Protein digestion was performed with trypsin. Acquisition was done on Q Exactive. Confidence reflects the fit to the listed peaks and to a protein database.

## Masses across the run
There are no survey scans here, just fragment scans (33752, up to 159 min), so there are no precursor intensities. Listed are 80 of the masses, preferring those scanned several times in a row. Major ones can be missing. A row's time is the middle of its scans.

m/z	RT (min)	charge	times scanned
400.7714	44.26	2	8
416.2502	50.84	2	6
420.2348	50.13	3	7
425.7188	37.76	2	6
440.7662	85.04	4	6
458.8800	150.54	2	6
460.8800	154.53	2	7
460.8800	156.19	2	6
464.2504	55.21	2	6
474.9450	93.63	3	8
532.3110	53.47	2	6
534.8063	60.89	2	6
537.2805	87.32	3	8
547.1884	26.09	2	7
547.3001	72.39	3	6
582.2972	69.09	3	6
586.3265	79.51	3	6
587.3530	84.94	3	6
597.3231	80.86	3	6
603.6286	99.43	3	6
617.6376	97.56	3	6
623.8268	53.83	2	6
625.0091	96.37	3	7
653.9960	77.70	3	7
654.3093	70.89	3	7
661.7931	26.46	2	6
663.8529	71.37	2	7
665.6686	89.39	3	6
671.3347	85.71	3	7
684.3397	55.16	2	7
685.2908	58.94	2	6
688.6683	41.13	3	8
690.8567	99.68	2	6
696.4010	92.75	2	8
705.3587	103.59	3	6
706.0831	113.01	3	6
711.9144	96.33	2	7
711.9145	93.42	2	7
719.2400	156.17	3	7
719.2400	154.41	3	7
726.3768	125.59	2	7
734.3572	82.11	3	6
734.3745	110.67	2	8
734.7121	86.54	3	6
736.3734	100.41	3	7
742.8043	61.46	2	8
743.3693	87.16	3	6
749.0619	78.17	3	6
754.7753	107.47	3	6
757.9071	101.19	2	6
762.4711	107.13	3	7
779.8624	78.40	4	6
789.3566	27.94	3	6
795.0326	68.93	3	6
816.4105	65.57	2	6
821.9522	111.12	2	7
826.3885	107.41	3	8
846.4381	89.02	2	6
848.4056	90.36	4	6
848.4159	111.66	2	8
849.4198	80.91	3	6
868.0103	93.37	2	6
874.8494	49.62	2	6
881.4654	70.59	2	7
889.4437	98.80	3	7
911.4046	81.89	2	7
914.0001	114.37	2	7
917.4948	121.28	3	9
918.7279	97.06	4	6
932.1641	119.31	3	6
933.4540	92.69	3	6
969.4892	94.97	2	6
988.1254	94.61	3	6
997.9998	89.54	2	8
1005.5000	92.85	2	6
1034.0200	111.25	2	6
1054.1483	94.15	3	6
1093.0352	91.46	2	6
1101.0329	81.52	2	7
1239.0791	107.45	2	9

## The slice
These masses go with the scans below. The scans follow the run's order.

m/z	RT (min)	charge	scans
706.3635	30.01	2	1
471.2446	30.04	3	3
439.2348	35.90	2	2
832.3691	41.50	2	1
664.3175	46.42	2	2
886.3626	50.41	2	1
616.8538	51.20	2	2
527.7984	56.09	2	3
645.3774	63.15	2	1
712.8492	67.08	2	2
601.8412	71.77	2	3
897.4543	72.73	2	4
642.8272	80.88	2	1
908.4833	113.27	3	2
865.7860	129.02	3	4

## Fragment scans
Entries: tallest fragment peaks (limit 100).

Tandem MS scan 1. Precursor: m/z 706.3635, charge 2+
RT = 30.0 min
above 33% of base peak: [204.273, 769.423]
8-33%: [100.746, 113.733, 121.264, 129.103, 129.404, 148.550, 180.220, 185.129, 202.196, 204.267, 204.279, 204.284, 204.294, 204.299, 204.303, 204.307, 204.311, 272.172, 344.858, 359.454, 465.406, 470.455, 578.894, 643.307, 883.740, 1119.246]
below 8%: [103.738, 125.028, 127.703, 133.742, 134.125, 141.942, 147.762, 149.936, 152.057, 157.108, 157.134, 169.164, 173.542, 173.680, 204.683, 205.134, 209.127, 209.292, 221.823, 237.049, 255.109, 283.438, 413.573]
Ion assignments:
- 272.172: y2 +PR
- 769.423: y6
- 185.129: b2 +LA
- 643.307: b7
- 157.108: y1-18
- 157.134: a2
Top hit: LASQAGDHFGRPR
Confidence: probable, 90%
Other contenders: nothing close

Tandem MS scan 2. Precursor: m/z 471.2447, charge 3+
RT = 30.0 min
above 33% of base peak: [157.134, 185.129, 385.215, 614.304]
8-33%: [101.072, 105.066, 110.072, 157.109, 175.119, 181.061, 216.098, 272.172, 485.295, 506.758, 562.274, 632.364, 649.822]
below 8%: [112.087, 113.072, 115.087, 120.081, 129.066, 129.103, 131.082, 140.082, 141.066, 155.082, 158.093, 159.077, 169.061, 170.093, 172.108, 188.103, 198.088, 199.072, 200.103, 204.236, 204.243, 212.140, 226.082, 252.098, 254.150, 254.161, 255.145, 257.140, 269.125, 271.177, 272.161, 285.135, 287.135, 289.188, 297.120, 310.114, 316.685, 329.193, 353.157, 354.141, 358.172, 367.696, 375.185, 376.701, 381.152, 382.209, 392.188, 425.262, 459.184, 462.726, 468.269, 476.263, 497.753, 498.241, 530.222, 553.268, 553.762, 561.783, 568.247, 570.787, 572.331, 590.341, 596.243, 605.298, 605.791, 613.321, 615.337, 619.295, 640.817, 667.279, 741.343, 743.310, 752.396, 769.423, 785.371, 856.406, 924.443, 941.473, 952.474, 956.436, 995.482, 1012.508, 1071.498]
The same neutral mass as scan 1, at another charge and at about the same time. Shared peaks include scan 1's b2, y2 and y6.
Ion assignments:
- 175.119: y1 +R
- 272.172: y2 +P
- 485.295: y4 +GR
- 632.364: y5 +F
- 316.685: y5^2+
- 769.423: y6 +H
- 385.215: y6^2+
- 941.473: y8 +GD
- 1012.508: y9 +A
- 506.758: y9^2+
- 614.304: y11^2+ +SQ
- 649.822: y12^2+ +A
- 185.129: b2 +LA
- 272.161: b3 +S
- 570.787: b11^2+
- 157.109: y1-18
- 158.093: y1-17
- 254.161: y2-18
- 255.145: y2-17
- 468.269: y4-17
- 615.337: y5-17
- 752.396: y6-17
- 376.701: y6-17^2+
- 924.443: y8-17
- 462.726: y8-17^2+
- 995.482: y9-17
- 497.753: y9-18^2+
- 498.241: y9-17^2+
- 605.298: y11-18^2+
- 605.791: y11-17^2+
- 640.817: y12-18^2+
- 254.150: b3-18
- 382.209: b4-18
- 562.274: b11-17^2+
- 157.134: a2
- 129.066: AG internal
- 131.082: AS-28 internal
- 141.066: AS-18 internal
- 159.077: AS internal
- 172.108: QA-28 internal
- 188.103: SQ-28 internal
- 198.088: SQ-18 internal
- 200.103: QA internal
- 216.098: SQ internal
- 257.140: HF-28 internal
- 269.125: ASQ-18 internal
- 285.135: HF internal
- 287.135: ASQ internal
- 310.114: GDH internal
- 358.172: ASQA internal
- 381.152: AGDH internal
- 101.072: immonium Q
- 110.072: immonium H
- 112.087: immonium R-17
- 120.081: immonium F
Top hit: LASQAGDHFGRPR
Confidence: confident, 99%
Other contenders: nothing close

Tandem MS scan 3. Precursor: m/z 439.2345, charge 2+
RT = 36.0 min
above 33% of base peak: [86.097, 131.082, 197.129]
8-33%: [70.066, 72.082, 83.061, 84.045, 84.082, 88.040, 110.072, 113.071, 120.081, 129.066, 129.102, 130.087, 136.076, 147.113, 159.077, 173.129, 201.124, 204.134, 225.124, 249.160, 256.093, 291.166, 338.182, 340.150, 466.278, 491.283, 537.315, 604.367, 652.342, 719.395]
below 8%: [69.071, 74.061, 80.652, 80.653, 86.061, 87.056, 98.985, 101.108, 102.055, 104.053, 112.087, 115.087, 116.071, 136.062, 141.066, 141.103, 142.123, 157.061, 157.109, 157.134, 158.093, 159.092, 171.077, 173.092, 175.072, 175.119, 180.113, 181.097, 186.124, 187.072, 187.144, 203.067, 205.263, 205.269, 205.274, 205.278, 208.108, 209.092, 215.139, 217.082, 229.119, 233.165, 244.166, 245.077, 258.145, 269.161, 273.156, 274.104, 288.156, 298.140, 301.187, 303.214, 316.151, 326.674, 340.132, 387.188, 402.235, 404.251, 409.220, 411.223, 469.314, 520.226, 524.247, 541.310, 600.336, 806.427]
Ion assignments:
- 147.113: y1 +K
- 204.134: y2 +G
- 291.166: y3 +S
- 404.251: y4 +L
- 491.283: y5 +S
- 604.367: y6 +L
- 719.395: y7 +D
- 806.427: y8 +S
- 159.077: b2 +AS
- 274.104: b3 +D
- 387.188: b4 +L
- 129.102: y1-18
- 130.087: y1-17
- 186.124: y2-18
- 273.156: y3-18
- 141.066: b2-18
- 256.093: b3-18
- 131.082: a2
- 258.145: LSG internal
- 288.156: SLS internal
- 298.140: SDL-18 internal
- 316.151: SDL internal
- 84.082: immonium K-17
- 86.097: immonium L/I
- 88.040: immonium D
- 101.108: immonium K
Top hit: ASDLSLSGK
Confidence: confident, 99%
Other contenders: nothing close

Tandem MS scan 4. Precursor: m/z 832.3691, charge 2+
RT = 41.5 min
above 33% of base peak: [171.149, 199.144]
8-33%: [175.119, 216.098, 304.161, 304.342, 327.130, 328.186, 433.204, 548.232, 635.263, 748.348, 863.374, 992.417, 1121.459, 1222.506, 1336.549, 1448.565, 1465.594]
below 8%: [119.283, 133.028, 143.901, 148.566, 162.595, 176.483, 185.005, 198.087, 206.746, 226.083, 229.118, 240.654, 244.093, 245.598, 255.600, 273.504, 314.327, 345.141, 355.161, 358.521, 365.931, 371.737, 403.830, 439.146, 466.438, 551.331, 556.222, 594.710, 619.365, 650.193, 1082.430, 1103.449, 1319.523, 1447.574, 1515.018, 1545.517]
Ion assignments:
- 175.119: y1 +R
- 304.161: y2 +E
- 433.204: y3 +E
- 548.232: y4 +D
- 635.263: y5 +S
- 748.348: y6 +L
- 863.374: y7 +D
- 992.417: y8 +E
- 1121.459: y9 +E
- 1222.506: y10 +T
- 1336.549: y11 +N
- 1465.594: y12 +E
- 199.144: b2 +VV
- 328.186: b3 +E
- 1103.449: y9-18
- 1319.523: y11-17
- 1447.574: y12-18
- 1448.565: y12-17
- 171.149: a2
- 198.087: NT-18 internal
- 216.098: NT internal
- 226.083: EN-18 internal
- 229.118: VE internal
- 244.093: EN internal
- 327.130: ENT-18 internal
- 345.141: ENT internal
Top hit: VVENTEEDLSDEER
Confidence: confident, 99%
Other contenders: nothing close

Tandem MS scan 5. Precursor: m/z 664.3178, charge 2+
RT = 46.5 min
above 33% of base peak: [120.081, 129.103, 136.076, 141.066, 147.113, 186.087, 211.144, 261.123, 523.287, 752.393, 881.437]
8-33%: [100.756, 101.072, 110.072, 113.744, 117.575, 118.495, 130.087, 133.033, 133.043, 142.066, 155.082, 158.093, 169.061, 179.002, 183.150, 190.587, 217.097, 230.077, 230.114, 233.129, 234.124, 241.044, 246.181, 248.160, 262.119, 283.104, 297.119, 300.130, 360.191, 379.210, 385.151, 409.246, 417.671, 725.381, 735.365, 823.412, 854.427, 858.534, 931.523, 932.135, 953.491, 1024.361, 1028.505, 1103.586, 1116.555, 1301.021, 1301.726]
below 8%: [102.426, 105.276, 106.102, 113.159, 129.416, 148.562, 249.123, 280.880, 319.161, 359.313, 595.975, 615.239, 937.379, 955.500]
Ion assignments:
- 147.113: y1 +K
- 246.181: y2 +V
- 409.246: y3 +Y
- 523.287: y4 +N
- 752.393: y6 +TQ
- 881.437: y7 +E
- 1028.505: y8 +F
- 186.087: b2 +AN
- 300.130: b3 +N
- 129.103: y1-18
- 130.087: y1-17
- 735.365: y6-17
- 169.061: b2-17
- 283.104: b3-17
- 158.093: a2
- 230.114: TQ internal
- 234.124: NF-28 internal
- 262.119: NF internal
- 101.072: immonium Q
- 120.081: immonium F
- 136.076: immonium Y
Top hit: ANNFETQNYVK
Confidence: confident, 99%
Other contenders: nothing close

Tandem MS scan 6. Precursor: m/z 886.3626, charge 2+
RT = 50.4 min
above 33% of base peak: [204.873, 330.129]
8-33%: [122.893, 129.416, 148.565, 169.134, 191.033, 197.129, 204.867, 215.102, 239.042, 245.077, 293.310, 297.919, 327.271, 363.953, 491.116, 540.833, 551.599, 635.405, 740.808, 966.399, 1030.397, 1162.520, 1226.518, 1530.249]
Ion assignments:
- 1030.397: y8
- 1226.518: y10 +PV
- 215.102: b2 +VD
- 330.129: b3 +D
- 966.399: y8-64
- 1162.520: y10-64
Top hit: VDDESPVGDQFC(+57.02)M(+15.99)EK
Confidence: probable, 90%
Other contenders: nothing close

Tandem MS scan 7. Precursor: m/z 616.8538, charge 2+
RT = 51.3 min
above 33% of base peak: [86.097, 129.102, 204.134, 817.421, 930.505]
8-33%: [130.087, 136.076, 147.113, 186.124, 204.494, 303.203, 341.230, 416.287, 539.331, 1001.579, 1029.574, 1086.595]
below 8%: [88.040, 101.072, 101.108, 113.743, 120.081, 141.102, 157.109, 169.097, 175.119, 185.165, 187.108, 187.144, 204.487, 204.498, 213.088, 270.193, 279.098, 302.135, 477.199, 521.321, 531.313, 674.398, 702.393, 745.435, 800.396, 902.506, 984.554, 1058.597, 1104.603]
Ion assignments:
- 147.113: y1 +K
- 204.134: y2 +G
- 303.203: y3 +V
- 416.287: y4 +L
- 531.313: y5 +D
- 270.193: b2 +RL
- 341.230: b3 +A
- 539.331: b5 +PT
- 702.393: b6 +Y
- 817.421: b7 +D
- 930.505: b8 +L
- 1029.574: b9 +V
- 1086.595: b10 +G
- 129.102: y1-18
- 130.087: y1-17
- 186.124: y2-18
- 187.108: y2-17
- 1058.597: y10-18
- 521.321: b5-18
- 800.396: b7-17
- 674.398: a6
- 902.506: a8
- 1001.579: a9
- 141.102: AP-28 internal
- 169.097: AP internal
- 279.098: YD internal
- 477.199: PTYD internal
- 86.097: immonium L/I
- 88.040: immonium D
- 101.108: immonium K
- 136.076: immonium Y
Top hit: RLAPTYDLVGK
Confidence: confident, 99%
Other contenders: nothing close

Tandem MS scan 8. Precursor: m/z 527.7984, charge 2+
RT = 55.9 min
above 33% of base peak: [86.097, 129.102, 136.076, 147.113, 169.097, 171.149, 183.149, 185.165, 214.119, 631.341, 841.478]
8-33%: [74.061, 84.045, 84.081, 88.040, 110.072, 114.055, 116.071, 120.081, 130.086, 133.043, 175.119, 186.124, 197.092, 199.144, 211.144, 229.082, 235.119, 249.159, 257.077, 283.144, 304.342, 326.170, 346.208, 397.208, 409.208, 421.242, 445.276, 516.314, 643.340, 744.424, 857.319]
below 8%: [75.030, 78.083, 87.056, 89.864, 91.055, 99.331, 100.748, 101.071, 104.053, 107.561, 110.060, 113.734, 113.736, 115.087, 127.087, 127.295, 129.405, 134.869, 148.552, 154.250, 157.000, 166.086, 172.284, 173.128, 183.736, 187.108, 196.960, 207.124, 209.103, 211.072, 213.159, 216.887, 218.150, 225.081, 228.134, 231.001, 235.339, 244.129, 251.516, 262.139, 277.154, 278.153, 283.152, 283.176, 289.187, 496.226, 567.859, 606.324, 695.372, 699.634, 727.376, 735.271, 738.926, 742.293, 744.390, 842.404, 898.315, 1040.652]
Ion assignments:
- 147.113: y1 +K
- 218.150: y2 +A
- 445.276: y4 +LN
- 631.341: y6 +AD
- 841.478: y8 +IP
- 421.242: y8^2+
- 214.119: b2 +VN
- 129.102: y1-18
- 130.086: y1-17
- 197.092: b2-17
- 186.124: a2
- 397.208: IPAD internal
- 84.081: immonium K-17
- 86.097: immonium L/I
- 87.056: immonium N
- 88.040: immonium D
Top hit: VNIPADLNAK
Confidence: possible, 50%
Other contenders: VNPIADLNAK - unlikely, 5%

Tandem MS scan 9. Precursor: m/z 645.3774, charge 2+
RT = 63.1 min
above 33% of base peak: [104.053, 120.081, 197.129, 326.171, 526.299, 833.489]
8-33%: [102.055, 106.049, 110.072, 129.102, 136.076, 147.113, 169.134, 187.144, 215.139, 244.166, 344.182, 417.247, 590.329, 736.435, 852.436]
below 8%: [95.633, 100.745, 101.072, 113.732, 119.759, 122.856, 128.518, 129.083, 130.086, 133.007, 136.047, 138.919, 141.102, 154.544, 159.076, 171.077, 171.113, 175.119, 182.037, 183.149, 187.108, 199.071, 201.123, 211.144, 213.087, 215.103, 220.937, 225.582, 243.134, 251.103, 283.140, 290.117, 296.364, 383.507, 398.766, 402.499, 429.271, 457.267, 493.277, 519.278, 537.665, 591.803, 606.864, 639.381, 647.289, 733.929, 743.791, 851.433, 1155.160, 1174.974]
Ion assignments:
- 147.113: y1 +K
- 244.166: y2 +P
- 526.299: y5 +PGQ
- 639.381: y6 +L
- 736.435: y7 +P
- 833.489: y8 +P
- 417.247: y8^2+
- 215.139: b2 +LT
- 344.182: b3 +E
- 457.267: b4 +I
- 129.102: y1-18
- 130.086: y1-17
- 197.129: b2-18
- 326.171: b3-18
- 187.144: a2
- 429.271: a4
- 183.149: IP-28 internal
- 211.144: IP internal
- 243.134: EI internal
- 283.140: PGQ internal
- 493.277: PLPGQ internal
- 590.329: PPLPGQ internal
- 101.072: immonium Q
- 102.055: immonium E
Top hit: LTEIPPLPGQPK
Confidence: confident, 99%
Other contenders: nothing close

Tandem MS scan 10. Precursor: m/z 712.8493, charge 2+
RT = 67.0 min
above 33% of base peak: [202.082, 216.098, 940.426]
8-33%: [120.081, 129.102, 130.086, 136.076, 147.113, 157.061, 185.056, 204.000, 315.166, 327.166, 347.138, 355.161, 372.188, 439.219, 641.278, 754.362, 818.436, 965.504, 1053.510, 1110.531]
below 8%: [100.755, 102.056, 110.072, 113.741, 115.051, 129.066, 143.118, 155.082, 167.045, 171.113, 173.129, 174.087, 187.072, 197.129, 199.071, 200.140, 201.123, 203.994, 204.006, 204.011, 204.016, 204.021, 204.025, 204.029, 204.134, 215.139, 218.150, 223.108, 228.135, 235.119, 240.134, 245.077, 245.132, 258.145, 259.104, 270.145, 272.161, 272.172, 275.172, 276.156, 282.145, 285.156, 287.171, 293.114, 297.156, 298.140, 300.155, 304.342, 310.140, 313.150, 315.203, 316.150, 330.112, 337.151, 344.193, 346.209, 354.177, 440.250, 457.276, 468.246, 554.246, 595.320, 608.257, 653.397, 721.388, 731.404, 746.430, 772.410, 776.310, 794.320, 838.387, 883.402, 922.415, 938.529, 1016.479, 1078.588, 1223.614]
Ion assignments:
- 147.113: y1 +K
- 276.156: y2 +E
- 439.219: y3 +Y
- 554.246: y4 +D
- 641.278: y5 +S
- 754.362: y6 +L
- 883.402: y7 +E
- 940.426: y8 +G
- 1053.510: y9 +I
- 1110.531: y10 +G
- 1223.614: y11 +L
- 202.082: b2 +SN
- 315.166: b3 +L
- 372.188: b4 +G
- 129.102: y1-18
- 130.086: y1-17
- 258.145: y2-18
- 922.415: y8-18
- 185.056: b2-17
- 297.156: b3-18
- 298.140: b3-17
- 354.177: b4-18
- 355.161: b4-17
- 468.246: b5-17
- 174.087: a2
- 287.171: a3
- 344.193: a4
- 143.118: LG-28 internal
- 171.113: LG internal
- 173.129: LS-28 internal
- 187.072: GE internal
- 200.140: NL-28 internal
- 201.123: LS internal
- 228.135: NL internal
- 282.145: IGE-18 internal
- 285.156: NLG internal
- 293.114: YE internal
- 300.155: IGE internal
- 316.150: LSD internal
- 102.056: immonium E
- 136.076: immonium Y
Top hit: SNLGIGELSDYEK
Confidence: confident, 99%
Other contenders: nothing close

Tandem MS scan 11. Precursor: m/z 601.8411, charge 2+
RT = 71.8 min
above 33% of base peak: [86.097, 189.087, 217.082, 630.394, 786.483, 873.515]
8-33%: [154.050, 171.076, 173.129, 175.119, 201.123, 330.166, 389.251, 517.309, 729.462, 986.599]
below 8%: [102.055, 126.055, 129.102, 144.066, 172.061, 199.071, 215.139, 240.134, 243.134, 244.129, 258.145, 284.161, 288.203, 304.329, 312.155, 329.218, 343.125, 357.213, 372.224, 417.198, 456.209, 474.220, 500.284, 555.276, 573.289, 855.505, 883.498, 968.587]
Ion assignments:
- 175.119: y1 +R
- 288.203: y2 +L
- 389.251: y3 +T
- 517.309: y4 +Q
- 630.394: y5 +I
- 729.462: y6 +V
- 786.483: y7 +G
- 873.515: y8 +S
- 986.599: y9 +L
- 217.082: b2 +SE
- 330.166: b3 +L
- 417.198: b4 +S
- 474.220: b5 +G
- 573.289: b6 +V
- 372.224: y3-17
- 500.284: y4-17
- 855.505: y8-18
- 968.587: y9-18
- 199.071: b2-18
- 312.155: b3-18
- 456.209: b5-18
- 555.276: b6-18
- 189.087: a2
- 173.129: LS-28 internal
- 201.123: LS internal
- 215.139: TL internal
- 240.134: LSG-18 internal
- 243.134: EL internal
- 244.129: SGV internal
- 258.145: LSG internal
- 357.213: LSGV internal
- 86.097: immonium L/I
- 102.055: immonium E
Top hit: SELSGVIQTLR
Confidence: confident, 99%
Other contenders: nothing close

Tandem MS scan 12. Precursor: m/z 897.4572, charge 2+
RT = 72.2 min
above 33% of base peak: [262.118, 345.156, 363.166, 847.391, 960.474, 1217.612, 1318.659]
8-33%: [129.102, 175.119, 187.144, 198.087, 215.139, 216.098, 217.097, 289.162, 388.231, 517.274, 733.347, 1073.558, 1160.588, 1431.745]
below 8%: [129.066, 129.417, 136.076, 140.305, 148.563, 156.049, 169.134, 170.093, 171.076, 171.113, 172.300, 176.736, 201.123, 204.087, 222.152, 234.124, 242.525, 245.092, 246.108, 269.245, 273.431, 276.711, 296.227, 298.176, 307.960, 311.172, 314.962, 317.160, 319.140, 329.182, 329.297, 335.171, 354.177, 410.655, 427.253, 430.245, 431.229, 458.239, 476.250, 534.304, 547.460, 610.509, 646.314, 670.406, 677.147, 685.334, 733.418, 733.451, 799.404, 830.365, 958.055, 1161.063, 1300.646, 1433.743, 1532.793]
Ion assignments:
- 175.119: y1 +R
- 289.162: y2 +N
- 388.231: y3 +V
- 517.274: y4 +E
- 646.314: y5 +E
- 733.347: y6 +S
- 847.391: y7 +N
- 960.474: y8 +L
- 1073.558: y9 +L
- 1160.588: y10 +S
- 1217.612: y11 +G
- 1318.659: y12 +T
- 1431.745: y13 +L
- 1532.793: y14 +T
- 262.118: b2 +FN
- 363.166: b3 +T
- 476.250: b4 +L
- 830.365: y7-17
- 1300.646: y12-18
- 245.092: b2-17
- 345.156: b3-18
- 458.239: b4-18
- 234.124: a2
- 335.171: a3
- 187.144: TL-28 internal
- 198.087: NT-18 internal
- 201.123: SL internal
- 215.139: TL internal
- 216.098: NT internal
- 246.108: TGS internal
- 311.172: NTL-18 internal
- 329.182: NTL internal
Top hit: FNTLTGSLLNSEEVNR
Confidence: confident, 99%
Other contenders: nothing close

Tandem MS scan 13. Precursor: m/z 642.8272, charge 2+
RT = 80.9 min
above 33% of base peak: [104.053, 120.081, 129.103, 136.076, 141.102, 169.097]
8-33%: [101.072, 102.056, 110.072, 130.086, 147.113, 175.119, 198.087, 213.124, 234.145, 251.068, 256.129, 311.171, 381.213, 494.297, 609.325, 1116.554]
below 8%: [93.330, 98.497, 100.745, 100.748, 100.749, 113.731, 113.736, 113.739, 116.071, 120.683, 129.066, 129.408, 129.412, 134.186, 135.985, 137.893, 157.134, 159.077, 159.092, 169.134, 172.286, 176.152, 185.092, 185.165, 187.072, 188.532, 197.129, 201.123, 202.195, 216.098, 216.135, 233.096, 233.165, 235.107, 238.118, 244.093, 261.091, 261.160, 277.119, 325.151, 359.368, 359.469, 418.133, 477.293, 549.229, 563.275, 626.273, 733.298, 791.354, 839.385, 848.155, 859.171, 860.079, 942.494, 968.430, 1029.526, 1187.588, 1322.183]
Ion assignments:
- 147.113: y1 +K
- 234.145: y2 +S
- 381.213: y3 +F
- 494.297: y4 +L
- 609.325: y5 +D
- 942.494: y8 +SFV
- 1029.526: y9 +S
- 1116.554: y10 +S
- 1187.588: y11 +A
- 169.097: b2 +PA
- 256.129: b3 +S
- 791.354: b8
- 129.103: y1-18
- 130.086: y1-17
- 216.135: y2-18
- 238.118: b3-18
- 325.151: b4-18
- 141.102: a2
- 159.077: AS internal
- 233.165: LF-28 internal
- 235.107: SF internal
- 261.160: LF internal
- 120.081: immonium F
Top hit: PASSSFVDLFSK
Confidence: confident, 99%
Other contenders: nothing close

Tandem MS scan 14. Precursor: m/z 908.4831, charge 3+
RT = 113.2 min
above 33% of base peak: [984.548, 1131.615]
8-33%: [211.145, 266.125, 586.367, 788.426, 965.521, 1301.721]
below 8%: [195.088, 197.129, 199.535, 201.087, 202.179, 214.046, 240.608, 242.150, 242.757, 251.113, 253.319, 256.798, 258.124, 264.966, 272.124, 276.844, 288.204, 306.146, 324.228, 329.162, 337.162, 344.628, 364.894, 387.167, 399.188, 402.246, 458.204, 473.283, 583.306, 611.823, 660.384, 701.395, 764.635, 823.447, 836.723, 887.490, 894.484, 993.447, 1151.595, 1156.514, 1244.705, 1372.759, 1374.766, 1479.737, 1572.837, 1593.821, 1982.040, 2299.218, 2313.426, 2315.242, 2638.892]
Ion assignments:
- 288.204: y2 +LR
- 402.246: y3 +N
- 473.283: y4 +A
- 586.367: y5 +L
- 701.395: y6 +D
- 788.426: y7 +S
- 887.490: y8 +V
- 984.548: y9 +P
- 1131.615: y10 +F
- 1244.705: y11 +L
- 1301.721: y12 +G
- 1372.759: y13 +A
- 1572.837: y15 +AE
- 195.088: b2 +GH
- 266.125: b3 +A
- 337.162: b4 +A
- 660.384: b7 +PIL
- 823.447: b8 +Y
- 894.484: b9 +A
- 965.521: b10 +A
- 1151.595: b11 +W
- 611.823: b12^2+ +A
- 1479.737: b15 +EAG
- 197.129: PV internal
- 201.087: AE internal
- 211.145: PI internal
- 242.150: AGL internal
- 258.124: AW internal
- 272.124: AEA internal
- 306.146: YAA internal
- 324.228: PIL internal
- 329.162: AAW internal
- 387.167: WAE internal
- 399.188: PVSD internal
- 458.204: AWAE internal
- 583.306: PVSDLA internal
Top hit: GHAAPILYAAWAEAGLFPVSDLANLR
Confidence: confident, 99%
Other contenders: nothing close

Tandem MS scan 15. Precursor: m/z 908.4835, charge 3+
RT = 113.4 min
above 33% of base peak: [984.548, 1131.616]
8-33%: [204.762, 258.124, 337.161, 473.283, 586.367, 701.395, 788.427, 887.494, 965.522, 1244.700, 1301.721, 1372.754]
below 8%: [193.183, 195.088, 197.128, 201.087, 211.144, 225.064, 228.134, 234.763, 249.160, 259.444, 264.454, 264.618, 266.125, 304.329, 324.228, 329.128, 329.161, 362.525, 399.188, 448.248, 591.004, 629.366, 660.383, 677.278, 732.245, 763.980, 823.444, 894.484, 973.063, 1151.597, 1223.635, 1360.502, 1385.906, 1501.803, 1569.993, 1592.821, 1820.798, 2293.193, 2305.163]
Same precursor as scan 14 and at about the same time. Shared peaks include scan 14's y6, y7, y8, y9, y10, y11, y12 and y13.
Ion assignments:
- 473.283: y4
- 586.367: y5 +L
- 701.395: y6 +D
- 788.427: y7 +S
- 887.494: y8 +V
- 984.548: y9 +P
- 1131.616: y10 +F
- 1244.700: y11 +L
- 1301.721: y12 +G
- 1372.754: y13 +A
- 1501.803: y14 +E
- 195.088: b2 +GH
- 266.125: b3 +A
- 337.161: b4 +A
- 660.383: b7 +PIL
- 823.444: b8 +Y
- 894.484: b9 +A
- 965.522: b10 +A
- 1151.597: b11 +W
- 1592.821: b16
- 197.128: PV internal
- 201.087: AE internal
- 211.144: PI internal
- 228.134: NL internal
- 258.124: AW internal
- 324.228: PIL internal
- 329.161: AAW internal
- 399.188: PVSD internal
- 629.366: PILYAA internal
Top hit: GHAAPILYAAWAEAGLFPVSDLANLR
Confidence: confident, 99%
Other contenders: nothing close

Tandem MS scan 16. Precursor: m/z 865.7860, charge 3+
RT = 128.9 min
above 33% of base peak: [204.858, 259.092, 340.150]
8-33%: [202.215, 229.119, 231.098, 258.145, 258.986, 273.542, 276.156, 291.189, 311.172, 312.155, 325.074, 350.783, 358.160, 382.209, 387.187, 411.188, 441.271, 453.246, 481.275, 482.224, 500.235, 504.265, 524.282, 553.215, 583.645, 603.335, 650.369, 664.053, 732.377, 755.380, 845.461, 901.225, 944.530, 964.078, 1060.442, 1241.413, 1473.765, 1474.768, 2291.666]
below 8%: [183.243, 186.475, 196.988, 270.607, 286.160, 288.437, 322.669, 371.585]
Ion assignments: none
Top hit: unknown

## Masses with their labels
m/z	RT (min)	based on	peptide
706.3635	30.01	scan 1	LASQAGDHFGRPR
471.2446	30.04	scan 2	LASQAGDHFGRPR
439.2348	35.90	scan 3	ASDLSLSGK
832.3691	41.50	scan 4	VVENTEEDLSDEER
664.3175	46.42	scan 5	ANNFETQNYVK
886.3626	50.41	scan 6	VDDESPVGDQFC(+57.02)M(+15.99)EK
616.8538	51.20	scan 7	RLAPTYDLVGK
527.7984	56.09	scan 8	VNIPADLNAK (uncertain)
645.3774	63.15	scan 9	LTEIPPLPGQPK
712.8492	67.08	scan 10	SNLGIGELSDYEK
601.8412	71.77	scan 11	SELSGVIQTLR
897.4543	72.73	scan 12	FNTLTGSLLNSEEVNR
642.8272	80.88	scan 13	PASSSFVDLFSK
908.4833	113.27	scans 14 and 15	GHAAPILYAAWAEAGLFPVSDLANLR
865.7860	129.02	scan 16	not assigned